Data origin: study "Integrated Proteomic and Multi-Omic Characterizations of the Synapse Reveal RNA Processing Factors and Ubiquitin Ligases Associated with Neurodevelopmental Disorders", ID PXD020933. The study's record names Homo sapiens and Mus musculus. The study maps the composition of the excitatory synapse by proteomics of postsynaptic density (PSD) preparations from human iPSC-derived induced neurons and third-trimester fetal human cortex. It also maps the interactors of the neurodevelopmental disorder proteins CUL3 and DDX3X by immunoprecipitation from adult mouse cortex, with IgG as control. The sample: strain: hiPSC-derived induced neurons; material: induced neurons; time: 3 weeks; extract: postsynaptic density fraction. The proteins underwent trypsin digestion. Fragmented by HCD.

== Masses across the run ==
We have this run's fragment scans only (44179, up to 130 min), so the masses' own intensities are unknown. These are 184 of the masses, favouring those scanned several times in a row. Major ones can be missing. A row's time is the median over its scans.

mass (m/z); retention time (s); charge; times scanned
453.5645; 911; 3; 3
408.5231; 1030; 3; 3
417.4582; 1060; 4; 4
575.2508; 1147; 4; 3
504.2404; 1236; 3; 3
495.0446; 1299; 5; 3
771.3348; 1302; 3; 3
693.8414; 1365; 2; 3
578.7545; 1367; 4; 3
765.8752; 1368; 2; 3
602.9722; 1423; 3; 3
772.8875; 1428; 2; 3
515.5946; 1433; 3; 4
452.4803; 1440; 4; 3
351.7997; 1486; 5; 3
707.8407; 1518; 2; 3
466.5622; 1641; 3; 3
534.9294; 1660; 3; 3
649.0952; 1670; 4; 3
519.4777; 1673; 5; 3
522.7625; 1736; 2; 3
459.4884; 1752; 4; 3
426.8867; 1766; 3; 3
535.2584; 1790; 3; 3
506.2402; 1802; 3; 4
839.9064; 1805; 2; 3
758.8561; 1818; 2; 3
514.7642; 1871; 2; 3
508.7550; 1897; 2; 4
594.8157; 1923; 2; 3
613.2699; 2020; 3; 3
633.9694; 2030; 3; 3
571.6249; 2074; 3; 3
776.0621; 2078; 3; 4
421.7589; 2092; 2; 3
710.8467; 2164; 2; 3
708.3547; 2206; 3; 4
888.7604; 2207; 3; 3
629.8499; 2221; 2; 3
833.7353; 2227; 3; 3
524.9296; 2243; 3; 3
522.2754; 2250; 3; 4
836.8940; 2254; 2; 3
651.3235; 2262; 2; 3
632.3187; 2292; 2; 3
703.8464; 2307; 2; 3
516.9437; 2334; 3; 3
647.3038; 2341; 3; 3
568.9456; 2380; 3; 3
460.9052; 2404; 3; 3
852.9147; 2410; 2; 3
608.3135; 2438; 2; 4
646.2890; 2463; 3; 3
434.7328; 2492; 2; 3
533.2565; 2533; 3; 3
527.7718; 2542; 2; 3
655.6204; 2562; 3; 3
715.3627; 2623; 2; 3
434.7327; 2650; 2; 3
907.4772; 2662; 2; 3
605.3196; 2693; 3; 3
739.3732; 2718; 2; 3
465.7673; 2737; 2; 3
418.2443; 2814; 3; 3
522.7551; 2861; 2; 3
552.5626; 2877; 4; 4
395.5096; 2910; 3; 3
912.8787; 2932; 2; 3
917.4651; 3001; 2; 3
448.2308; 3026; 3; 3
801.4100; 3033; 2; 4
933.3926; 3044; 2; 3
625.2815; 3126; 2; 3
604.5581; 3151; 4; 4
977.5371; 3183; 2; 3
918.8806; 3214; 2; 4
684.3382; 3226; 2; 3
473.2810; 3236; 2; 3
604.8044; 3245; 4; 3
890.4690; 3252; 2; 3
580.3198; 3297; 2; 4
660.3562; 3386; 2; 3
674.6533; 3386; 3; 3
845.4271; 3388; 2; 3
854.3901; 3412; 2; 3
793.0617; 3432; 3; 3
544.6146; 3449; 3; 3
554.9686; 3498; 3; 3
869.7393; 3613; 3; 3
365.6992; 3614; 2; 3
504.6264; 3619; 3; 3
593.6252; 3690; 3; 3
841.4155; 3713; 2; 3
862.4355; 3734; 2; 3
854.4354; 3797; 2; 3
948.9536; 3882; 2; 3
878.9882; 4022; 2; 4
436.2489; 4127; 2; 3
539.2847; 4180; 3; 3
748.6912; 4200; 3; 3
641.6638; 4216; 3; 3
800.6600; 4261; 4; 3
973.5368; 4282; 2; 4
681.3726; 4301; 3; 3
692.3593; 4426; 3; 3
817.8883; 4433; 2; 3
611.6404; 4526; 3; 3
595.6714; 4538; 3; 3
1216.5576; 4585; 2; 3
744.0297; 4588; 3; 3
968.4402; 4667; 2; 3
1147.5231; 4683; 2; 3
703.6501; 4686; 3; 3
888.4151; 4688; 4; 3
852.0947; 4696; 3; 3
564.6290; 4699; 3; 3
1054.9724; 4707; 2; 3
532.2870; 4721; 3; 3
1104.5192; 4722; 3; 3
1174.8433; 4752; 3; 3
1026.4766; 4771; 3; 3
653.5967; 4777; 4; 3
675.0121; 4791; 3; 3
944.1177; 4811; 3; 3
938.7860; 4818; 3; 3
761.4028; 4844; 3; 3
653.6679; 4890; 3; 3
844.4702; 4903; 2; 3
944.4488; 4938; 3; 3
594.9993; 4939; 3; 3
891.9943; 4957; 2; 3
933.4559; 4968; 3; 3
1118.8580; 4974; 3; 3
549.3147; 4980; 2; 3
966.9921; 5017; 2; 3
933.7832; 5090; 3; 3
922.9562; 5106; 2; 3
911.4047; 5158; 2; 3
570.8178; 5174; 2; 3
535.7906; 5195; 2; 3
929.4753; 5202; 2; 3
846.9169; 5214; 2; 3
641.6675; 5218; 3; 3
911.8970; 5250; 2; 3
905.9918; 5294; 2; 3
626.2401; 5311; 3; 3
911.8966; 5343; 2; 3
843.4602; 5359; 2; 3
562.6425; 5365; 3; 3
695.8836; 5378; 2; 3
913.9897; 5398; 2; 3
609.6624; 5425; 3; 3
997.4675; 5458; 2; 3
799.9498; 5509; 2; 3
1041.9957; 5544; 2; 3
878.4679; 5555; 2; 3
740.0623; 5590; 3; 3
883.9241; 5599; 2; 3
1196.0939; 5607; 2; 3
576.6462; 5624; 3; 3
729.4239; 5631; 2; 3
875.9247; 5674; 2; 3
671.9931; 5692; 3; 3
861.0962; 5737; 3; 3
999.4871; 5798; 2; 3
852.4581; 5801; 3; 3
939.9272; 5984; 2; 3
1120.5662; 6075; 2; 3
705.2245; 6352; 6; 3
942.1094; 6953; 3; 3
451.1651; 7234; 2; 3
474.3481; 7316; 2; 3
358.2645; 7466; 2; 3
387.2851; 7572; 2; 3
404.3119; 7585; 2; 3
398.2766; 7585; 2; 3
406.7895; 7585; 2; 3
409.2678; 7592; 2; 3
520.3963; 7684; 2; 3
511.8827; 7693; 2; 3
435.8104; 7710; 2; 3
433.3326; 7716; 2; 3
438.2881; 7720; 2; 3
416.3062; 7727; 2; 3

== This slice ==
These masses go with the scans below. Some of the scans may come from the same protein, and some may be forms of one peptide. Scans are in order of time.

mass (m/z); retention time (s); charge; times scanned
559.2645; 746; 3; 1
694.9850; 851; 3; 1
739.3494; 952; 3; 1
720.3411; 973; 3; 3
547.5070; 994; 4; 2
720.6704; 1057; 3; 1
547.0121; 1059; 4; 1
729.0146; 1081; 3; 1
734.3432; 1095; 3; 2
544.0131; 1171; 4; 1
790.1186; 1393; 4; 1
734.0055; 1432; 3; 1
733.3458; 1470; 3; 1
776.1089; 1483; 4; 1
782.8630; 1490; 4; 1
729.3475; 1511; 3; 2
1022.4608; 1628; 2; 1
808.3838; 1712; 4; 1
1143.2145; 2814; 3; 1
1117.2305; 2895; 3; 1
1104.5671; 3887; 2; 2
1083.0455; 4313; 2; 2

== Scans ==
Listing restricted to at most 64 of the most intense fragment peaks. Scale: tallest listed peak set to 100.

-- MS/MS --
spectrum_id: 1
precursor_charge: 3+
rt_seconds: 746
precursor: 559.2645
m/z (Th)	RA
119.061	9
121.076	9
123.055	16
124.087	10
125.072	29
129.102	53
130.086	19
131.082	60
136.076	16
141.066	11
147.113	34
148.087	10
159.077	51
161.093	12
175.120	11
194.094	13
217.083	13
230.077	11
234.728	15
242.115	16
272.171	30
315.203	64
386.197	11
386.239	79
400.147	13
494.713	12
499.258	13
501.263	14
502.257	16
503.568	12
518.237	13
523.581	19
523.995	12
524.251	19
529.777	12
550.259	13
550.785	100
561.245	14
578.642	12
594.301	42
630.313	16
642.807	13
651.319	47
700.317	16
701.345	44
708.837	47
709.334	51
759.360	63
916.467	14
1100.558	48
Ions assigned: 147.113 is y1 +K; 315.203 is y3 +PA; 386.239 is y4 +A; 501.263 is y5 +D; 630.313 is y6 +E; 701.345 is y7 +A; 916.467 is y9 +SK; 502.257 is y10(2+) +S; 1100.558 is y11 +P; 550.785 is y11(2+); 594.301 is y12(2+) +S; 651.319 is y13(2+) +N; 708.837 is y14(2+) +D; 759.360 is y15(2+) +T; 159.077 is b2 +AS; 129.102 is y1-18; 130.086 is y1-17; 642.807 is y13-17(2+); 700.317 is y14-17(2+); 141.066 is b2-18; 242.115 is b3-18; 131.082 is a2; 217.083 is TD internal; 230.077 is DN internal; 709.334 is y14(2+) iso1
Likeliest peptide: ASTDNSPSSKAEDAPAK
Chance of being right: 0.99
Other possibilities: none in contention
Source protein: Neuromodulin (GAP43, P17677)

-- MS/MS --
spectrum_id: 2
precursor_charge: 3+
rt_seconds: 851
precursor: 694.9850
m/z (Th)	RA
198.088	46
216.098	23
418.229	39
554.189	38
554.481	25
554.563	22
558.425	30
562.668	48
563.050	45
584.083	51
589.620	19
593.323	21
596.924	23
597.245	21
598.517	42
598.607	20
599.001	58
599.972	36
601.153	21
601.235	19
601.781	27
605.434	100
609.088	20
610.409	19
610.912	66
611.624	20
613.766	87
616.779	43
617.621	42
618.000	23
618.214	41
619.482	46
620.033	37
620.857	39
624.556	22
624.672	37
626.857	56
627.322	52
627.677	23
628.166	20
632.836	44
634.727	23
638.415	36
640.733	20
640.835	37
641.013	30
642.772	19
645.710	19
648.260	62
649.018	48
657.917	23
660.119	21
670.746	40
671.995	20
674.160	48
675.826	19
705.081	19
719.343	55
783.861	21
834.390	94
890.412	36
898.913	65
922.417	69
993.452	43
Ions assigned: 418.229 is y4; 922.417 is y9; 993.452 is y10 +A; 675.826 is y13(2+) +ATK(+57.02); 719.343 is y14(2+) +S; 783.861 is y15(2+) +E; 834.390 is y16(2+) +T; 898.913 is y17(2+) +E; 216.098 is b3 +AGS; 890.412 is y17-17(2+); 198.088 is b3-18
Likeliest peptide: AGSAETESATK(+57.02)ASTDNSPSSK
Chance of being right: 0.40
Other possibilities: none in contention
Source protein: Neuromodulin (GAP43, P17677), if the peptide is right

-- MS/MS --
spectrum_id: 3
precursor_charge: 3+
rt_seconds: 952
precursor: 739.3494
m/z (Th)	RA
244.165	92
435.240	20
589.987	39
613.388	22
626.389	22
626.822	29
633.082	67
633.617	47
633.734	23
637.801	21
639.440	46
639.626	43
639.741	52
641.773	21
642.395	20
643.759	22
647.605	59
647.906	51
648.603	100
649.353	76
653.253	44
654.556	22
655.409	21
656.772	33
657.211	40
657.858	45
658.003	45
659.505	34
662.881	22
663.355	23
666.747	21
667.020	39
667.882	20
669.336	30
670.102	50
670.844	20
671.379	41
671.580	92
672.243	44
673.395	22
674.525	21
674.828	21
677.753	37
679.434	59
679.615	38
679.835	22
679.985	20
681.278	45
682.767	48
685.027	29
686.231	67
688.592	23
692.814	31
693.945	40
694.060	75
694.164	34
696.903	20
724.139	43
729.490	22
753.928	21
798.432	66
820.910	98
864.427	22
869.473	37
Ions assigned: 244.165 is y2 +PK; 798.432 is y7; 869.473 is y8 +A; 435.240 is y8(2+); 820.910 is y15(2+); 864.427 is y16(2+) +S
Likeliest peptide: ASTDNSPSSK(+57.02)AEDAPAKEEPK
Chance of being right: 0.30
Other possibilities: none in contention
Source protein: Neuromodulin (GAP43, P17677), if the peptide is right

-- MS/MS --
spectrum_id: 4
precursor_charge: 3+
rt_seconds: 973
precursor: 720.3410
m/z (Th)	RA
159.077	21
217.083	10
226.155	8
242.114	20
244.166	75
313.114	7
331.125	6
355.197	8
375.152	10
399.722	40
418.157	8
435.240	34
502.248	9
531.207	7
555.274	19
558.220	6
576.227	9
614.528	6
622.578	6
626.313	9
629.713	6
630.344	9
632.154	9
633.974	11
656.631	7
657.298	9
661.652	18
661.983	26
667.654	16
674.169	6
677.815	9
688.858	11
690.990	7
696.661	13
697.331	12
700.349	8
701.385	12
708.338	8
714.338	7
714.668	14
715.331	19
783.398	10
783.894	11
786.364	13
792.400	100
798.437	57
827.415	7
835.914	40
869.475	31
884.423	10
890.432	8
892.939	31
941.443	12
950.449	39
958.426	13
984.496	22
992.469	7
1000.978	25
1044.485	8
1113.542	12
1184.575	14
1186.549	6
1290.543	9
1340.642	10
Compared with scan 1, the neutral mass is about 483.23 Da heavier. The peaks in common include scan 1's b2. Moved by the same mass: scan 1's y1 to 630.344 (y5 here), y3 to 798.437 (y7 here), y4 to 869.475 (y8 here), y5 to 984.496 (y9 here), y6 to 1113.542 (y10 here).
Ions assigned: 244.166 is y2 +PK; 502.248 is y4 +EE; 630.344 is y5 +K; 701.385 is y6 +A; 798.437 is y7 +P; 399.722 is y7(2+); 869.475 is y8 +A; 435.240 is y8(2+); 984.496 is y9 +D; 1113.542 is y10 +E; 1184.575 is y11 +A; 700.349 is y13(2+) +SK; 792.400 is y15(2+) +PS; 835.914 is y16(2+) +S; 892.939 is y17(2+) +N; 950.449 is y18(2+) +D; 1000.978 is y19(2+) +T; 667.654 is y19(3+); 1044.485 is y20(2+) +S; 696.661 is y20(3+); 159.077 is b2 +AS; 375.152 is b4 +TD; 576.227 is b6 +NS; 1290.543 is b13; 958.426 is b19(2+); 226.155 is y2-18; 355.197 is y3-18; 783.398 is y15-18(2+); 783.894 is y15-17(2+); 884.423 is y17-17(2+); 941.443 is y18-18(2+); 992.469 is y19-17(2+); 242.114 is b3-18; 558.220 is b6-18; 714.338 is p-18(3+); 714.668 is p-17(3+); 217.083 is TD internal; 313.114 is TDN-18 internal; 331.125 is TDN internal; 418.157 is STDN internal; 555.274 is PAKEE internal
Likeliest peptide: ASTDNSPSSKAEDAPAKEEPK
Chance of being right: 0.99
Other possibilities: none in contention
Source protein: Neuromodulin (GAP43, P17677)

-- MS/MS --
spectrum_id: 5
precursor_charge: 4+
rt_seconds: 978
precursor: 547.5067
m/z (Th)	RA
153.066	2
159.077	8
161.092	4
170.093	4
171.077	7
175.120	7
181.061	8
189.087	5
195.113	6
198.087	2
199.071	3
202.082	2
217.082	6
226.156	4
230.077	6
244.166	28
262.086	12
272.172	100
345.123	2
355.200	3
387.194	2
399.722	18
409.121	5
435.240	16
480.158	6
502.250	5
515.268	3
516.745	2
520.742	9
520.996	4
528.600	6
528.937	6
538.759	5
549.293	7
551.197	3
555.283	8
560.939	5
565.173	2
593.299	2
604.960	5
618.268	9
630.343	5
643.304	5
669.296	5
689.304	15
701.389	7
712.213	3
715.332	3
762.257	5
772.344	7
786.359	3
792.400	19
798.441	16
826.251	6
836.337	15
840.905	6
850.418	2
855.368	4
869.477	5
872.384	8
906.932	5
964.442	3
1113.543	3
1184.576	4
Against scan 4, the neutral mass is about 28.00 Da heavier. The peaks in common include scan 4's y6, y7, y7(2+), y8, y8(2+), y10, y11 and y15(2+). Shifted by that mass, divided by the ion's charge: that scan's y17(2+) to 906.932, y18(2+) to 964.442.
Ions assigned: 244.166 is y2 +PK; 502.250 is y4 +EE; 630.343 is y5 +K; 701.389 is y6 +A; 798.441 is y7 +P; 399.722 is y7(2+); 869.477 is y8 +A; 435.240 is y8(2+); 1113.543 is y10 +ED; 1184.576 is y11 +A; 792.400 is y15(2+); 528.600 is y15(3+); 906.932 is y17(2+) +NS(+27.99); 604.960 is y17(3+); 964.442 is y18(2+) +D; 643.304 is y18(3+); 159.077 is b2 +AS; 226.156 is y2-18; 355.200 is y3-18; 840.905 is y16-18(2+); 528.937 is y15(3+) iso1
Likeliest peptide: ASTDNS(+27.99)PSSKAEDAPAKEEPK
Chance of being right: 0.75
Other possibilities: (+27.99)-ASTDNSPSSKAEDAPAKEEPK, probability 0.05
Source protein: Neuromodulin (GAP43, P17677), if the peptide is right

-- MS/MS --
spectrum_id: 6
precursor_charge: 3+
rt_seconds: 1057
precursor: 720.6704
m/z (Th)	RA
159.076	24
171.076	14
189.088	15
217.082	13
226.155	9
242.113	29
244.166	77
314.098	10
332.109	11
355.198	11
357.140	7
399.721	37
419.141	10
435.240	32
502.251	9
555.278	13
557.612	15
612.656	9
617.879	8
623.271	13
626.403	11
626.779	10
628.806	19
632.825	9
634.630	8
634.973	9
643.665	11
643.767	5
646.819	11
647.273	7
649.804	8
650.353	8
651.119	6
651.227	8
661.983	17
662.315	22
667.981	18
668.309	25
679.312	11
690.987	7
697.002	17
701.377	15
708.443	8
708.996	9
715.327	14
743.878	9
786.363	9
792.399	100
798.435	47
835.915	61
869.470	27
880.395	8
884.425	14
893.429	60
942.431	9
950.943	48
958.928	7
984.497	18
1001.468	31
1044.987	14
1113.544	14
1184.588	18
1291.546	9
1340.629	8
Against scan 4, the neutral mass is about 0.99 Da heavier. Shared peaks include scan 4's y7(2+), y8, y8(2+), y9, y10, y11, y15(2+) and y16(2+). Shifted by that mass, divided by the ion's charge: that scan's b19(2+) to 958.928, y17(2+) to 893.429, y18(2+) to 950.943, y19(2+) to 1001.468, y19(3+) to 667.981.
Ions assigned: 244.166 is y2 +PK; 502.251 is y4 +EE; 701.377 is y6 +AK; 798.435 is y7 +P; 399.721 is y7(2+); 869.470 is y8 +A; 435.240 is y8(2+); 984.497 is y9 +D; 1113.544 is y10 +E; 1184.588 is y11 +A; 743.878 is y14(2+) +SSK; 792.399 is y15(2+) +P; 835.915 is y16(2+) +S; 893.429 is y17(2+) +N(+0.98); 950.943 is y18(2+) +D; 1001.468 is y19(2+) +T; 667.981 is y19(3+); 1044.987 is y20(2+) +S; 159.076 is b2 +AS; 958.928 is b19(2+); 226.155 is y2-18; 355.198 is y3-18; 884.425 is y17-18(2+); 942.431 is y18-17(2+); 242.113 is b3-18; 357.140 is b4-18; 171.076 is ST-18 internal; 189.088 is ST internal; 217.082 is TD internal; 314.098 is TDN(+0.98)-18 internal; 332.109 is TDN(+0.98) internal; 419.141 is STDN(+0.98) internal; 555.278 is PAKEE internal
Likeliest peptide: ASTDN(+0.98)SPSSKAEDAPAKEEPK
Chance of being right: 0.99
Other possibilities: none in contention
Source protein: Neuromodulin (GAP43, P17677)

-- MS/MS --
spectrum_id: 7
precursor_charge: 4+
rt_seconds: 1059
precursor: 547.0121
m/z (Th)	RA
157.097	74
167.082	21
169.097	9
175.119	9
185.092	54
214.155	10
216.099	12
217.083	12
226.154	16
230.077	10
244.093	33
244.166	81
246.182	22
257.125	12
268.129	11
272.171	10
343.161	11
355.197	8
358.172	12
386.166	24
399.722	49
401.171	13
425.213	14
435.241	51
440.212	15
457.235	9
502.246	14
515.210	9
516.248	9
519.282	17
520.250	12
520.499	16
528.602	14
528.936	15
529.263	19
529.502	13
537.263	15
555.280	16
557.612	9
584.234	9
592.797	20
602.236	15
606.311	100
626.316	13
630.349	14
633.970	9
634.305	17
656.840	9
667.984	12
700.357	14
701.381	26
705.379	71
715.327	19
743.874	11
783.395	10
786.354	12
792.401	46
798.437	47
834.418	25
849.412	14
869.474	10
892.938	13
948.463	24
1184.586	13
Against scan 4, this peptide measures about 26.02 Da heavier. Shared peaks include that scan's y7, y7(2+), y8, y8(2+), y11, y13(2+), y15(2+) and y17(2+). Shifted by that mass: that scan's b2 to 185.092, b4 to 401.171, b6 to 602.236.
Ions assigned: 244.166 is y2 +PK; 502.246 is y4 +EE; 630.349 is y5 +K; 701.381 is y6 +A; 798.437 is y7 +P; 399.722 is y7(2+); 869.474 is y8 +A; 435.241 is y8(2+); 1184.586 is y11 +AED; 592.797 is y11(2+); 656.840 is y12(2+) +K; 700.357 is y13(2+) +S; 743.874 is y14(2+) +S; 792.401 is y15(2+) +P; 528.602 is y15(3+); 557.612 is y16(3+) +S; 892.938 is y17(2+) +N; 633.970 is y18(3+) +D; 185.092 is b2 +(+26.02)-AS; 401.171 is b4 +TD; 515.210 is b5 +N; 602.236 is b6 +S; 226.154 is y2-18; 355.197 is y3-18; 783.395 is y15-18(2+); 167.082 is b2-18; 268.129 is b3-18; 584.234 is b6-18; 157.097 is a2; 169.097 is AP internal; 217.083 is TD internal; 230.077 is DN internal; 386.166 is NSPS internal; 555.280 is PAKEE internal; 528.936 is y15(3+) iso1; 634.305 is y18(3+) iso1
Likeliest peptide: (+26.02)-ASTDNSPSSKAEDAPAKEEPK
Chance of being right: 0.85
Other possibilities: none in contention
Source protein: Neuromodulin (GAP43, P17677)

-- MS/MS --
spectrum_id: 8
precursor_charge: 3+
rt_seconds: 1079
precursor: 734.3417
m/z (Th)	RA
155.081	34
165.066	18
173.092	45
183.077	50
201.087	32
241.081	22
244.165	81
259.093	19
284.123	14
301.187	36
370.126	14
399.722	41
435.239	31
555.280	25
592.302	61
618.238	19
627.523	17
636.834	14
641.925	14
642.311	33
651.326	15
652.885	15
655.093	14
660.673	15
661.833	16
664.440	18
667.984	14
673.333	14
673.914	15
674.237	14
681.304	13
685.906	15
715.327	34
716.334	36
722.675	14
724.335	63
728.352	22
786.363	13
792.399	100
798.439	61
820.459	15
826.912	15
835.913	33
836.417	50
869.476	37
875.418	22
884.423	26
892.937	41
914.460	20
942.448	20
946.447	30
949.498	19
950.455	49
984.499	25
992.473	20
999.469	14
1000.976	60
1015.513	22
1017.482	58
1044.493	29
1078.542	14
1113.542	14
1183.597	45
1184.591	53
Relative to scan 4, the neutral mass is about 42.00 Da heavier. The peaks in common include that scan's y10, y11, y15(2+), y16(2+), y17(2+), y18(2+), y19(2+) and y20(2+). Moved by the same mass: scan 4's b6 to 618.238.
Ions assigned: 244.165 is y2 +PK; 798.439 is y7; 399.722 is y7(2+); 869.476 is y8 +A; 435.239 is y8(2+); 984.499 is y9 +D; 1113.542 is y10 +E; 1184.591 is y11 +A; 792.399 is y15(2+); 835.913 is y16(2+) +S; 892.937 is y17(2+) +N; 950.455 is y18(2+) +D; 1000.976 is y19(2+) +T; 1044.493 is y20(2+) +S; 201.087 is b2 +(+42.01)-AS; 618.238 is b6; 826.912 is y16-18(2+); 884.423 is y17-17(2+); 992.473 is y19-17(2+); 183.077 is b2-18; 284.123 is b3-18; 173.092 is a2; 728.352 is p-18(3+); 241.081 is EE-18 internal; 259.093 is EE internal; 555.280 is PAKEE internal; 836.417 is y16(2+) iso1
Likeliest peptide: (+42.01)-ASTDNSPSSKAEDAPAKEEPK
Chance of being right: 0.80
Other possibilities: none in contention
Source protein: Neuromodulin (GAP43, P17677), if the peptide is right

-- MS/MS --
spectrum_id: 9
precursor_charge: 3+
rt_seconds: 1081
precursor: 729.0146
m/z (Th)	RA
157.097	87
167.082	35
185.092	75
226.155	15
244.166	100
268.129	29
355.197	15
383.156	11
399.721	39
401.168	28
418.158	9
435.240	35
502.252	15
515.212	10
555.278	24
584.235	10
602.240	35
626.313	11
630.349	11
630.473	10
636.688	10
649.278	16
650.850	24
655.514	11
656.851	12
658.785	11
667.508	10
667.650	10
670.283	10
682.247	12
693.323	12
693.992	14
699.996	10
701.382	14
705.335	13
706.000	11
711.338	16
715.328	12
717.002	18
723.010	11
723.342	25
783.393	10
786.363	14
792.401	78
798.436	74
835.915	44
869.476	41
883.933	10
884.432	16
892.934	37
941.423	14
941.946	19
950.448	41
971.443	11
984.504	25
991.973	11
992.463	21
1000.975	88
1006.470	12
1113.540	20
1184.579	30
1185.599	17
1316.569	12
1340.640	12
Same neutral mass as scan 7, in a different charge state and at about the same time. Recurring here: scan 7's y7, y7(2+), y8, y8(2+), y11, y12(2+), y15(2+) and y17(2+).
Ions assigned: 244.166 is y2 +PK; 502.252 is y4 +EE; 630.349 is y5 +K; 701.382 is y6 +A; 798.436 is y7 +P; 399.721 is y7(2+); 869.476 is y8 +A; 435.240 is y8(2+); 984.504 is y9 +D; 1113.540 is y10 +E; 1184.579 is y11 +A; 656.851 is y12(2+) +K; 792.401 is y15(2+) +PSS; 835.915 is y16(2+) +S; 892.934 is y17(2+) +N; 950.448 is y18(2+) +D; 1000.975 is y19(2+) +T; 667.650 is y19(3+); 185.092 is b2 +(+26.02)-AS; 401.168 is b4 +TD; 515.212 is b5 +N; 602.240 is b6 +S; 1316.569 is b13; 658.785 is b13(2+); 971.443 is b19(2+); 226.155 is y2-18; 355.197 is y3-18; 783.393 is y15-18(2+); 883.933 is y17-18(2+); 884.432 is y17-17(2+); 941.946 is y18-17(2+); 991.973 is y19-18(2+); 992.463 is y19-17(2+); 167.082 is b2-18; 268.129 is b3-18; 383.156 is b4-18; 584.235 is b6-18; 157.097 is a2; 723.010 is p-18(3+); 723.342 is p-17(3+); 418.158 is STDN internal; 555.278 is PAKEE internal
Likeliest peptide: (+26.02)-ASTDNSPSSKAEDAPAKEEPK
Chance of being right: 0.80
Other possibilities: none in contention
Source protein: Neuromodulin (GAP43, P17677), if the peptide is right

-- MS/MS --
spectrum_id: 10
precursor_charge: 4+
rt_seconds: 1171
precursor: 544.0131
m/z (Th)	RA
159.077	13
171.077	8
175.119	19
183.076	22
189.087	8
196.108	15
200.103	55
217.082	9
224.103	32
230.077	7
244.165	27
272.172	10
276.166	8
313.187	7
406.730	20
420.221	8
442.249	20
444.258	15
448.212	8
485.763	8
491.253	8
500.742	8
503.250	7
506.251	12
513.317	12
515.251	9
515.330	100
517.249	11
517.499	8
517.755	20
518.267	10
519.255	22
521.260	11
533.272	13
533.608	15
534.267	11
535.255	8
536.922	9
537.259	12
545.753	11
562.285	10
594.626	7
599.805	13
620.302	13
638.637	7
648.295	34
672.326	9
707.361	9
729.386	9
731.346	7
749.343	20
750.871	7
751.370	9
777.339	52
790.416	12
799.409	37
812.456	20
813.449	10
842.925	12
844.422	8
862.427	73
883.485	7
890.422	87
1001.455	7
Ions assigned: 244.165 is y2 +PK; 812.456 is y7; 406.730 is y7(2+); 883.485 is y8 +A; 442.249 is y8(2+); 599.805 is y11(2+) +AED; 707.361 is y13(2+) +SK; 750.871 is y14(2+) +S; 799.409 is y15(2+) +P; 533.272 is y15(3+); 842.925 is y16(2+) +S; 562.285 is y16(3+); 638.637 is y18(3+) +DN; 672.326 is y19(3+) +T; 159.077 is b2 +AS; 491.253 is y9-17(2+); 790.416 is y15-18(2+); 533.608 is y15(3+) iso1; 751.370 is y14(2+) iso1
Likeliest peptide: ASTDNSPSSKAEDAPAKE(+14.02)EPK
Chance of being right: 0.40
Other possibilities: ASTDNSPSSKAEDAPAKEE(+14.02)PK, probability 0.40; ASTDNSPSSKAEDAPAK(+14.02)EEPK, probability 0.10
Source protein: Neuromodulin (GAP43, P17677)

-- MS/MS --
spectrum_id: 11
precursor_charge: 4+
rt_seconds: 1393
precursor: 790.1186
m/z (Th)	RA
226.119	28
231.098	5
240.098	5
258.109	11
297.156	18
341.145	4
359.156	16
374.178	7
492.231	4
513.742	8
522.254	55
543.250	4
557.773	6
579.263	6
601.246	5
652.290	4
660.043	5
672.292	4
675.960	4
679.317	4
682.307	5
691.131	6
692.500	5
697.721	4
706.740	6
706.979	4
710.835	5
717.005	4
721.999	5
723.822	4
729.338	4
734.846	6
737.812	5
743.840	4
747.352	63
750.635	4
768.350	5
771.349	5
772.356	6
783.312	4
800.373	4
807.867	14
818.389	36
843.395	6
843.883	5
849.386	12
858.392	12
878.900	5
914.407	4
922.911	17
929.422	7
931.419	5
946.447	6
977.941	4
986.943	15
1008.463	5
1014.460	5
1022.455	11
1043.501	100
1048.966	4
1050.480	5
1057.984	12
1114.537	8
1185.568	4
Ions assigned: 492.231 is y4; 579.263 is y5 +S; 747.352 is y7 +PA; 374.178 is y7(2+); 818.389 is y8 +A; 946.447 is y9 +Q; 1043.501 is y10 +P; 522.254 is y10(2+); 1185.568 is y12 +AA; 843.395 is y17(2+); 772.356 is y30(4+); 258.109 is b3 +AGE; 359.156 is b4 +T; 929.422 is b9; 1114.537 is b10 +K(+57.02); 557.773 is b10(2+); 679.317 is b13(2+) +GEG; 807.867 is b16(2+) +DAA; 858.392 is b17(2+) +T; 922.911 is b18(2+) +E; 986.943 is b19(2+) +Q; 1022.455 is b20(2+) +A; 1057.984 is b21(2+) +A; 729.338 is y7-18; 800.373 is y8-18; 513.742 is y10-17(2+); 240.098 is b3-18; 341.145 is b4-18; 783.312 is b8-18; 849.386 is b17-18(2+); 977.941 is b19-18(2+); 1048.966 is b21-18(2+); 226.119 is PQ internal; 231.098 is ET internal; 297.156 is APQ internal; 601.246 is PASSEE internal
Likeliest peptide: AGETPSEEKK(+57.02)GEGDAATEQAAPQAPASSEEK
Chance of being right: 0.40
Other possibilities: AGETPSEEK(+57.02)KGEGDAATEQAAPQAPASSEEK, probability 0.20; AGETPSEEKKGE(+57.02)GDAATEQAAPQAPASSEEK, probability 0.05
Source protein: Neuromodulin (GAP43, P17677), if the peptide is right

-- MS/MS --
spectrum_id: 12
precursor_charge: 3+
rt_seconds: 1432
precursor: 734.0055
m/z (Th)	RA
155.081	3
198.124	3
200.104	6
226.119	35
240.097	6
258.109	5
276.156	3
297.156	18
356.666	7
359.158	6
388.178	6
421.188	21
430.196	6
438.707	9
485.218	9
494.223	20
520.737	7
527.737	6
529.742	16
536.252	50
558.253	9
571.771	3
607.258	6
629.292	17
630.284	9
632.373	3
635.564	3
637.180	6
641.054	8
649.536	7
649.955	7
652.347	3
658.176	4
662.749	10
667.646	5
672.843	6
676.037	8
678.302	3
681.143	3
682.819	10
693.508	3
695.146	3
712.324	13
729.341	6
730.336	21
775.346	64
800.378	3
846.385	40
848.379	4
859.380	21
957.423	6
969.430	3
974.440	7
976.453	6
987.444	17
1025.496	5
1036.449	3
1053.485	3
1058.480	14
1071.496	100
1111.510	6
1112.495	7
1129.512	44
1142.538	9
Ions assigned: 276.156 is y2 +EK; 607.258 is y5 +S(+27.99)SE; 678.302 is y6 +A; 775.346 is y7 +P; 388.178 is y7(2+); 846.385 is y8 +A; 974.440 is y9 +Q; 1071.496 is y10 +P; 536.252 is y10(2+); 1142.538 is y11 +A; 571.771 is y11(2+); 1036.449 is y21(2+); 558.253 is b6; 629.292 is b7 +A; 730.336 is b8 +T; 859.380 is b9 +E; 430.196 is b9(2+); 987.444 is b10 +Q; 494.223 is b10(2+); 1058.480 is b11 +A; 529.742 is b11(2+); 1129.512 is b12 +A; 957.423 is y9-17; 1053.485 is y10-18; 527.737 is y10-17(2+); 297.156 is b3-18; 712.324 is b8-18; 356.666 is b8-18(2+); 421.188 is b9-18(2+); 969.430 is b10-18; 485.218 is b10-18(2+); 520.737 is b11-18(2+); 1111.510 is b12-18; 1112.495 is b12-17; 198.124 is PQ-28 internal; 200.104 is QA internal; 226.119 is PQ internal; 240.097 is EQ-18 internal; 258.109 is EQ internal; 359.158 is TEQ internal
Likeliest peptide: KGEGDAATEQAAPQAPAS(+27.99)SEEK
Chance of being right: 0.45
Other possibilities: KGEGDAATEQAAPQAPASS(+27.99)EEK, probability 0.45
Source protein: Neuromodulin (GAP43, P17677)

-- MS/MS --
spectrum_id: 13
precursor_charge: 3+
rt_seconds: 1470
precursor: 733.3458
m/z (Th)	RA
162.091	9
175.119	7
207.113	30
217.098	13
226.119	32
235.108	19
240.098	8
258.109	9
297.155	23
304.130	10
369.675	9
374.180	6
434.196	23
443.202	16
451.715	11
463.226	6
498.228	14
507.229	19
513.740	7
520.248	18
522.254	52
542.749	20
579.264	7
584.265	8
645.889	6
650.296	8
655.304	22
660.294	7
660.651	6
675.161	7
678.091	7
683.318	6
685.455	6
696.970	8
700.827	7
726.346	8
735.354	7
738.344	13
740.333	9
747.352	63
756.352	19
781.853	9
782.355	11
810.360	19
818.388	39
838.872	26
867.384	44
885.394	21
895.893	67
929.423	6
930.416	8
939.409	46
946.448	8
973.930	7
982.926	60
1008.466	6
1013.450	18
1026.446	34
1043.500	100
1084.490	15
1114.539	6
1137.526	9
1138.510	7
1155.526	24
Ions assigned: no assignments
Likeliest peptide: no reliable match

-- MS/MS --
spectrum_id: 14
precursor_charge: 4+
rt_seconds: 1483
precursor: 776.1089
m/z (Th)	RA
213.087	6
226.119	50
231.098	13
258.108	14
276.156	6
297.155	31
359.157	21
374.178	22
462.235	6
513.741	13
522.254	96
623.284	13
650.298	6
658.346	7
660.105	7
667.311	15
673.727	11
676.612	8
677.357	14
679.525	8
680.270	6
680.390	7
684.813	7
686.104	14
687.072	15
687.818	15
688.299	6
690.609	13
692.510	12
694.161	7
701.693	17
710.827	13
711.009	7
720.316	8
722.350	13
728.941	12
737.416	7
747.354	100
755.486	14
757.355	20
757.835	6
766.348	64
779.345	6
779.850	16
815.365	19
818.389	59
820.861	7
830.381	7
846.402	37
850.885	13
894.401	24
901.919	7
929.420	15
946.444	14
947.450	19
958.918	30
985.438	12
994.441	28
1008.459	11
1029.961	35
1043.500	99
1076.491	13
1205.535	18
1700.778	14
Ions assigned: 276.156 is y2 +EK; 650.298 is y6; 747.354 is y7 +P; 374.178 is y7(2+); 818.389 is y8 +A; 946.444 is y9 +Q; 1043.500 is y10 +P; 522.254 is y10(2+); 258.108 is b3 +AGE; 359.157 is b4 +T; 929.420 is b9; 779.345 is b16(2+); 894.401 is b18(2+) +TE; 958.918 is b19(2+) +Q(+0.98); 994.441 is b20(2+) +A; 1029.961 is b21(2+) +A; 513.741 is y10-17(2+); 985.438 is b20-18(2+); 213.087 is ET-18 internal; 226.119 is PQ internal; 231.098 is ET internal; 297.155 is APQ internal
Likeliest peptide: AGETPSEEKKGEGDAATEQ(+0.98)AAPQAPASSEEK
Chance of being right: 0.60
Other possibilities: none in contention
Source protein: Neuromodulin (GAP43, P17677), if the peptide is right

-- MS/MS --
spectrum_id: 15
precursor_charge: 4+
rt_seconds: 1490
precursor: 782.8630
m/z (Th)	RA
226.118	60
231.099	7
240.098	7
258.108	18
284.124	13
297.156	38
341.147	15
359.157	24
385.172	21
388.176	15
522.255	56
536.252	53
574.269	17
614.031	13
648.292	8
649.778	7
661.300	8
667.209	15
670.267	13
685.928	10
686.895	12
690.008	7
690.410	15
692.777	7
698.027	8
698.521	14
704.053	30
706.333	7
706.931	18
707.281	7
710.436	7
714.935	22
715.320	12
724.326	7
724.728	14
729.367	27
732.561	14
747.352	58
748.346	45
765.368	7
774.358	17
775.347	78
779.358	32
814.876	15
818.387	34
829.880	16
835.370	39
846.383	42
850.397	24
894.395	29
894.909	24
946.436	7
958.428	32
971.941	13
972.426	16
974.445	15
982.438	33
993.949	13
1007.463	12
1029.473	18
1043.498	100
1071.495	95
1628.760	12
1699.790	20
Ions assigned: 775.347 is y7; 388.176 is y7(2+); 846.383 is y8 +A; 974.445 is y9 +Q; 1071.495 is y10 +P; 536.252 is y10(2+); 258.108 is b3 +AGE; 359.157 is b4 +T; 779.358 is b16(2+); 829.880 is b17(2+) +T; 894.395 is b18(2+) +E; 958.428 is b19(2+) +Q; 993.949 is b20(2+) +A; 1029.473 is b21(2+) +A; 240.098 is b3-18; 341.147 is b4-18; 284.124 is PAS(+27.99) internal; 297.156 is APQ internal; 385.172 is GETP internal
Likeliest peptide: AGETPSEEKKGEGDAATEQAAPQAPAS(+27.99)SEEK
Chance of being right: 0.20
Other possibilities: AGETPSEEKKGEGDAATEQAAPQAPASS(+27.99)EEK, probability 0.20
Source protein: Neuromodulin (GAP43, P17677), if the peptide is right

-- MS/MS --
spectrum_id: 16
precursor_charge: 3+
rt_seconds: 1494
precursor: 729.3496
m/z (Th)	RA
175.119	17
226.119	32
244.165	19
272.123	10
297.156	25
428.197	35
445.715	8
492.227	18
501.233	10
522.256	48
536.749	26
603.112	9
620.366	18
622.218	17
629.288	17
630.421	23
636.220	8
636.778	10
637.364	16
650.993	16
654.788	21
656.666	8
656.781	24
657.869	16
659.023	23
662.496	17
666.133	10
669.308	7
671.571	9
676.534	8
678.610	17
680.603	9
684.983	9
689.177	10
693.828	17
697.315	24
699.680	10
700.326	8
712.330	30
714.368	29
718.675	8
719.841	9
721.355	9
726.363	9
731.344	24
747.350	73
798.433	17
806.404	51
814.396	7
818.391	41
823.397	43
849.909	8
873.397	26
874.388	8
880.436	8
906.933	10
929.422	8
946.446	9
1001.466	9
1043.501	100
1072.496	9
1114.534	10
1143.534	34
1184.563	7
Ions assigned: 492.227 is y4; 747.350 is y7 +PAS; 818.391 is y8 +A; 946.446 is y9 +Q; 1043.501 is y10 +P; 522.256 is y10(2+); 1114.534 is y11 +A; 629.288 is b7; 873.397 is b9 +TE(+14.02); 1001.466 is b10 +Q; 501.233 is b10(2+); 1072.496 is b11 +A; 536.749 is b11(2+); 1143.534 is b12 +A; 929.422 is y9-17; 719.841 is y14-18(2+); 297.156 is b3-18; 712.330 is b8-18; 428.197 is b9-18(2+); 226.119 is PQ internal; 272.123 is E(+14.02)Q internal
Likeliest peptide: KGEGDAATE(+14.02)QAAPQAPASSEEK
Chance of being right: 0.40
Other possibilities: none in contention
Source protein: Neuromodulin (GAP43, P17677), if the peptide is right

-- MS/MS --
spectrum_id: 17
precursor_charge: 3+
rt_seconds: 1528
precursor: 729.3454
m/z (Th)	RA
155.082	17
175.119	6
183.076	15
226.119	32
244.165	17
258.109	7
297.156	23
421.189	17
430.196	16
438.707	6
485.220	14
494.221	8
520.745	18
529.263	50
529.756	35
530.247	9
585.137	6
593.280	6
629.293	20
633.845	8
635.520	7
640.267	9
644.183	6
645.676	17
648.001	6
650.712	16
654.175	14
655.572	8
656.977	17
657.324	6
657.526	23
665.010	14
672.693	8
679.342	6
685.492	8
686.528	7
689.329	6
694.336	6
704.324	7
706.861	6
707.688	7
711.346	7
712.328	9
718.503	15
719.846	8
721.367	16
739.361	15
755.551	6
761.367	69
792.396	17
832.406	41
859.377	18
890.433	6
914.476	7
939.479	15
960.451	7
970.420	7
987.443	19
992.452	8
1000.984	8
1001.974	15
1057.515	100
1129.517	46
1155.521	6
Ions assigned: 593.280 is y5; 761.367 is y7 +PA; 832.406 is y8 +A; 960.451 is y9 +Q; 1057.515 is y10 +P; 529.263 is y10(2+); 629.293 is b7; 859.377 is b9 +TE; 430.196 is b9(2+); 987.443 is b10 +Q; 494.221 is b10(2+); 1129.517 is b12 +AA; 719.846 is y14-18(2+); 992.452 is y20-17(2+); 297.156 is b3-18; 712.328 is b8-18; 421.189 is b9-18(2+); 970.420 is b10-17; 485.220 is b10-18(2+); 520.745 is b11-18(2+); 704.324 is b15-18(2+); 226.119 is PQ internal; 258.109 is EQ internal
Likeliest peptide: KGEGDAATEQAAPQAPASSE(+14.02)EK
Chance of being right: 0.20
Other possibilities: KGEGDAATEQAAPQAPASSEE(+14.02)K, probability 0.20
Source protein: Neuromodulin (GAP43, P17677), if the peptide is right

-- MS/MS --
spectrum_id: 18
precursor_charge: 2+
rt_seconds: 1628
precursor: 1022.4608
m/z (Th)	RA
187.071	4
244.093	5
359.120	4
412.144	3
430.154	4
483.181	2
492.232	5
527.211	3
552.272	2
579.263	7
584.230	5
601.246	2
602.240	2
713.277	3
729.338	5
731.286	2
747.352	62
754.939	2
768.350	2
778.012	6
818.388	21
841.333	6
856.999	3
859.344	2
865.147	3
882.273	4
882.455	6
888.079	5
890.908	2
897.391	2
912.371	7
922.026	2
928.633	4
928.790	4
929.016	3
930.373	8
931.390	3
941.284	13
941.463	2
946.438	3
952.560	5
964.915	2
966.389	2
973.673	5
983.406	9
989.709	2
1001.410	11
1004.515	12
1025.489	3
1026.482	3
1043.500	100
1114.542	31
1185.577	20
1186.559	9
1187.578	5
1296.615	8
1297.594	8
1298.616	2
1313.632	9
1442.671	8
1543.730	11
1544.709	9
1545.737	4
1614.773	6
Ions assigned: 492.232 is y4; 579.263 is y5 +S; 747.352 is y7 +PA; 818.388 is y8 +A; 946.438 is y9 +Q; 1043.500 is y10 +P; 1114.542 is y11 +A; 1185.577 is y12 +A; 1313.632 is y13 +Q; 1442.671 is y14 +E; 1543.730 is y15 +T; 1614.773 is y16 +A; 187.071 is b2 +GE; 244.093 is b3 +G; 359.120 is b4 +D; 430.154 is b5 +A; 602.240 is b7 +AT; 731.286 is b8 +E; 859.344 is b9 +Q; 930.373 is b10 +A; 1001.410 is b11 +A; 729.338 is y7-18; 1025.489 is y10-18; 1026.482 is y10-17; 1296.615 is y13-17; 412.144 is b5-18; 483.181 is b6-18; 584.230 is b7-18; 713.277 is b8-18; 841.333 is b9-18; 912.371 is b10-18; 983.406 is b11-18; 601.246 is PASSEE internal
Likeliest peptide: GEGDAATEQAAPQAPASSEEK
Chance of being right: 0.99
Other possibilities: none in contention
Source protein: Neuromodulin (GAP43, P17677)

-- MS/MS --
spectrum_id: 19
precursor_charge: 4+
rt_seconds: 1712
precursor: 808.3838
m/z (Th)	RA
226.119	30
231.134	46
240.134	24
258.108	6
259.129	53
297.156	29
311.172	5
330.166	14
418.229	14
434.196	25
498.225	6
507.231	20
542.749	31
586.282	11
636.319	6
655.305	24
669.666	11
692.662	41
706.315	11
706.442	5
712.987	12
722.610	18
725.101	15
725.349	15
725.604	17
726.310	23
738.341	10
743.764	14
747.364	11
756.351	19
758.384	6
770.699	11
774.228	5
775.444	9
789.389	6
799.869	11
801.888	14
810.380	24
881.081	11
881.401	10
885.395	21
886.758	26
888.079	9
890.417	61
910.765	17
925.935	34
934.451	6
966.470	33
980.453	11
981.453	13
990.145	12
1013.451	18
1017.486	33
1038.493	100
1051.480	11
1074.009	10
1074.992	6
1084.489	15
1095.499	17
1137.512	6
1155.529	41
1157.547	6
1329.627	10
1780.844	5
Ions assigned: no assignments
Likeliest peptide: no peptide assigned

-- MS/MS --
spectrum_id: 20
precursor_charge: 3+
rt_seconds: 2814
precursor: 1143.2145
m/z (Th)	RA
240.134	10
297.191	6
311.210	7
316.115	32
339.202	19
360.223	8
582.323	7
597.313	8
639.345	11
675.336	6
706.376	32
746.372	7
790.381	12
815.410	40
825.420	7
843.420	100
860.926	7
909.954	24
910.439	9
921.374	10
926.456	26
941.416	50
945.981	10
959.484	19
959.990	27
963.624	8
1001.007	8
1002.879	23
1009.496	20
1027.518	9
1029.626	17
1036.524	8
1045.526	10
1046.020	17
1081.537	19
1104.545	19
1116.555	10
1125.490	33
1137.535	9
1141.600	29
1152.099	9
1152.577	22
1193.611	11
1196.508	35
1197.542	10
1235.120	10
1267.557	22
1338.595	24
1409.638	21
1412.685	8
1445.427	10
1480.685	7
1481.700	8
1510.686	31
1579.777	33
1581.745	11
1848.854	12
Ions assigned: 360.223 is y4; 675.336 is y7 +AED; 746.372 is y8 +A; 843.420 is y9 +P; 1125.490 is y11 +TT(+79.97); 1196.508 is y12 +A; 1267.557 is y13 +A; 1338.595 is y14 +A; 1409.638 is y15 +A; 1510.686 is y16 +T; 1848.854 is y20; 316.115 is b3 +AED; 941.416 is b9; 1480.685 is b14; 1579.777 is b15 +V; 790.381 is b15(2+); 909.954 is b18(2+) +PAA; 959.484 is b19(2+) +V; 1045.526 is b21(2+) +TA; 1116.555 is b23(2+) +AA; 1152.099 is b24(2+) +A; 1412.685 is b29(2+); 825.420 is y9-18; 926.456 is y10-98; 1027.518 is y11-98; 1235.120 is y26-18(2+); 1001.007 is b20-18(2+); 1036.524 is b21-18(2+); 1193.611 is b25-18(2+); 1137.535 is p-17(3+); 240.134 is APA internal; 297.191 is PAK internal; 339.202 is VPAA internal; 639.345 is PKQADV internal; 959.990 is b19(2+) iso1; 1046.020 is b21(2+) iso1; 1481.700 is b14 iso1
Likeliest peptide: AEDAPAKEEPKQADVPAAVTAAAATT(+79.97)PAAEDAAAK
Chance of being right: 0.95
Other possibilities: none in contention
Source protein: Neuromodulin (GAP43, P17677)

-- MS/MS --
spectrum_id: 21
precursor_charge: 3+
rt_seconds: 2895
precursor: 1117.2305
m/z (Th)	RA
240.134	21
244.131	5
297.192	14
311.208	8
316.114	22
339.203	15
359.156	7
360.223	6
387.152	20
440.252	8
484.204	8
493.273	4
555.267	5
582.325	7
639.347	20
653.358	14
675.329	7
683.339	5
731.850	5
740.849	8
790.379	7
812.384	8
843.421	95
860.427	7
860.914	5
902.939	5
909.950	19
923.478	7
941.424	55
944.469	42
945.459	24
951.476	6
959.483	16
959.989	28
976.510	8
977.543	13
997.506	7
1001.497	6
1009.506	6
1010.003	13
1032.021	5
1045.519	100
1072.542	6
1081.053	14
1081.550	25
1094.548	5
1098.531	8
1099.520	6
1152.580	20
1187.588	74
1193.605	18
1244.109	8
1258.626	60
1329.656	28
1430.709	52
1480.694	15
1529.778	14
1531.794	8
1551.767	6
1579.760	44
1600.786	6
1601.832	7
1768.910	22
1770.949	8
Ions assigned: 360.223 is y4; 675.329 is y7 +AED; 843.421 is y9 +PA; 944.469 is y10 +T; 1045.519 is y11 +T; 1187.588 is y13 +AA; 1258.626 is y14 +A; 1329.656 is y15 +A; 1430.709 is y16 +T; 1529.778 is y17 +V; 1768.910 is y20 +PAA; 316.114 is b3 +AED; 387.152 is b4 +A; 484.204 is b5 +P; 683.339 is b7 +AK; 812.384 is b8 +E; 941.424 is b9 +E; 1480.694 is b14; 740.849 is b14(2+); 1579.760 is b15 +V; 790.379 is b15(2+); 909.950 is b18(2+) +PAA; 959.483 is b19(2+) +V; 1010.003 is b20(2+) +T; 1081.053 is b22(2+) +AA; 1098.531 is y12-18; 1099.520 is y12-17; 731.850 is b14-18(2+); 1001.497 is b20-17(2+); 1072.542 is b22-17(2+); 1193.605 is b25-18(2+); 1244.109 is b26-18(2+); 359.156 is a4; 1551.767 is a15; 240.134 is APA internal; 244.131 is TAA internal; 297.192 is PAK internal; 339.203 is VPAA internal; 440.252 is PAAVT internal; 639.347 is PKQADV internal; 959.989 is b19(2+) iso1; 1081.550 is b22(2+) iso1
Likeliest peptide: AEDAPAKEEPKQADVPAAVTAAAATTPAAEDAAAK with an M+2 precursor
Chance of being right: 0.99
Other possibilities: none in contention
Source protein: Neuromodulin (GAP43, P17677)

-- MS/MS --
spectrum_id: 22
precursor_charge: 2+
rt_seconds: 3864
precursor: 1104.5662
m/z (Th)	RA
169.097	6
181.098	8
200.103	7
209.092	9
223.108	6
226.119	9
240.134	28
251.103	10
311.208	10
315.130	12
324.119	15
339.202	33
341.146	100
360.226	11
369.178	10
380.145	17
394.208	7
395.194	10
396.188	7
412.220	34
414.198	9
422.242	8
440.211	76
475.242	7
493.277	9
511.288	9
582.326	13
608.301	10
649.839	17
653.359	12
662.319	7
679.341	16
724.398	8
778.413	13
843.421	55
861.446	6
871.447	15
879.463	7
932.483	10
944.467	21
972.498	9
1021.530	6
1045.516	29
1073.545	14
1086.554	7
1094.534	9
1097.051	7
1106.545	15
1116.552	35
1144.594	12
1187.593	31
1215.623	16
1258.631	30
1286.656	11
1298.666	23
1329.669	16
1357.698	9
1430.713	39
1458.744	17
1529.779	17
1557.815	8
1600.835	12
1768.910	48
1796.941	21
Ions assigned: 360.226 is y4; 843.421 is y9; 944.467 is y10 +T; 1045.516 is y11 +T; 1116.552 is y12 +A; 1187.593 is y13 +A; 1258.631 is y14 +A; 1329.669 is y15 +A; 1430.713 is y16 +T; 1529.779 is y17 +V; 1600.835 is y18 +A; 1768.910 is y20 +PA; 226.119 is b2 +(+26.02)-QA; 341.146 is b3 +D; 440.211 is b4 +V; 608.301 is b6 +PA; 679.341 is b7 +A; 778.413 is b8 +V; 879.463 is b9 +T; 1021.530 is b11 +AA; 209.092 is b2-17; 324.119 is b3-17; 662.319 is b7-17; 861.446 is b9-18; 932.483 is b10-18; 412.220 is a4; 169.097 is PA internal; 240.134 is PAA internal; 339.202 is VPAA internal; 369.178 is PAAE internal; 511.288 is PAAVTA internal
Likeliest peptide: (+26.02)-QADVPAAVTAAAATTPAAEDAAAK
Chance of being right: 0.90
Other possibilities: none in contention
Source protein: Neuromodulin (GAP43, P17677)

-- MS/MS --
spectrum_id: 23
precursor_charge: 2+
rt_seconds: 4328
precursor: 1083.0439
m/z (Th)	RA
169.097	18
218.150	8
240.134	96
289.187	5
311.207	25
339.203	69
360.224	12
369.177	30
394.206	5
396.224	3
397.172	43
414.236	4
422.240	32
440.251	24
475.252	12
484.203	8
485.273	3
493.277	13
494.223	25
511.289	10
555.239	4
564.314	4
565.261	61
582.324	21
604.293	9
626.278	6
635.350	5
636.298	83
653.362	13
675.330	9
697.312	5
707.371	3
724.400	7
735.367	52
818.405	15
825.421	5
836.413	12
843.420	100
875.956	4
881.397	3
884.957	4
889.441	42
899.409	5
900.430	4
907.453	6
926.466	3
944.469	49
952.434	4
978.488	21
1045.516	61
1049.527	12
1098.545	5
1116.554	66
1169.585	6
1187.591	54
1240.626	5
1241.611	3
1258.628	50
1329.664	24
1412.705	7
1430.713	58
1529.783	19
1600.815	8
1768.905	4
Compared with scan 22, this peptide measures about 43.04 Da lighter. Recurring here: that scan's y12, y13, y14, y15, y16, y17, y18 and y20. Shifted by that mass: scan 22's b4 to 397.172, b6 to 565.261, b7 to 636.298, b8 to 735.367, b9 to 836.413.
Ions assigned: 218.150 is y2 +AK; 289.187 is y3 +A; 360.224 is y4 +A; 475.252 is y5 +D; 604.293 is y6 +E; 675.330 is y7 +A; 843.420 is y9 +PA; 944.469 is y10 +T; 1045.516 is y11 +T; 1116.554 is y12 +A; 1187.591 is y13 +A; 1258.628 is y14 +A; 1329.664 is y15 +A; 1430.713 is y16 +T; 1529.783 is y17 +V; 1600.815 is y18 +A; 1768.905 is y20 +PA; 884.957 is y20(2+); 397.172 is b4; 494.223 is b5 +P; 565.261 is b6 +A; 636.298 is b7 +A; 735.367 is b8 +V; 836.413 is b9 +T; 907.453 is b10 +A; 978.488 is b11 +A; 1049.527 is b12 +A; 926.466 is y10-18; 1098.545 is y12-18; 1169.585 is y13-18; 1240.626 is y14-18; 1241.611 is y14-17; 1412.705 is y16-18; 875.956 is y20-18(2+); 818.405 is b9-18; 889.441 is b10-18; 369.177 is a4; 707.371 is a8; 169.097 is PA internal; 240.134 is PAA internal; 339.203 is VPAA internal; 440.251 is PAAVT internal; 484.203 is PAAED internal; 511.289 is PAAVTA internal; 555.239 is PAAEDA internal
Likeliest peptide: (-17.03)-QADVPAAVTAAAATTPAAEDAAAK
Chance of being right: 0.99
Other possibilities: none in contention
Source protein: Neuromodulin (GAP43, P17677)

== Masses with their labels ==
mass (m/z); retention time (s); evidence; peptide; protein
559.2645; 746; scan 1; ASTDNSPSSKAEDAPAK; GAP43
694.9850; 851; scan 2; AGSAETESATK(+57.02)ASTDNSPSSK (only a guess); GAP43, if the peptide is right
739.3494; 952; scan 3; ASTDNSPSSK(+57.02)AEDAPAKEEPK (only a guess); GAP43, if the peptide is right
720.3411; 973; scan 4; ASTDNSPSSKAEDAPAKEEPK; GAP43
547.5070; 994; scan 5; ASTDNS(+27.99)PSSKAEDAPAKEEPK (uncertain); GAP43, if the peptide is right
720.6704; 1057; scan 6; ASTDN(+0.98)SPSSKAEDAPAKEEPK; GAP43
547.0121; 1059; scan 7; (+26.02)-ASTDNSPSSKAEDAPAKEEPK; GAP43
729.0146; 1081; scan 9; (+26.02)-ASTDNSPSSKAEDAPAKEEPK (uncertain); GAP43, if the peptide is right
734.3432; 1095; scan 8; (+42.01)-ASTDNSPSSKAEDAPAKEEPK (uncertain); GAP43, if the peptide is right
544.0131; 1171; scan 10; ASTDNSPSSKAEDAPAKE(+14.02)EPK (site uncertain); GAP43
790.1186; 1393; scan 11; AGETPSEEKK(+57.02)GEGDAATEQAAPQAPASSEEK (only a guess); GAP43, if the peptide is right
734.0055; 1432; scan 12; KGEGDAATEQAAPQAPAS(+27.99)SEEK (site uncertain); GAP43
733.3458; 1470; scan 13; not assigned; -
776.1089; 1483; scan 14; AGETPSEEKKGEGDAATEQ(+0.98)AAPQAPASSEEK (uncertain); GAP43, if the peptide is right
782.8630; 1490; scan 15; AGETPSEEKKGEGDAATEQAAPQAPAS(+27.99)SEEK (only a guess); GAP43, if the peptide is right
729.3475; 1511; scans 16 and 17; KGEGDAATE(+14.02)QAAPQAPASSEEK (only a guess); GAP43, if the peptide is right
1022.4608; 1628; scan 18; GEGDAATEQAAPQAPASSEEK; GAP43
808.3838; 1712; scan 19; not assigned; -
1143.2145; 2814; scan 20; AEDAPAKEEPKQADVPAAVTAAAATT(+79.97)PAAEDAAAK; GAP43
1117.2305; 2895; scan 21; AEDAPAKEEPKQADVPAAVTAAAATTPAAEDAAAK with an M+2 precursor; GAP43
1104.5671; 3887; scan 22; (+26.02)-QADVPAAVTAAAATTPAAEDAAAK; GAP43
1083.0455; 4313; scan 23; (-17.03)-QADVPAAVTAAAATTPAAEDAAAK; GAP43

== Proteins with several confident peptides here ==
- Scans 1, 4, 6, 7, 10, 12, 18, 20, 21, 22 and 23: 6 peptides of Neuromodulin (GAP43, P17677). These scans cover residues 113-134 and 146-190 of its 238 residues. Scans 2, 3, 5, 8, 9, 11, 14, 15, 16 and 17 may belong here too.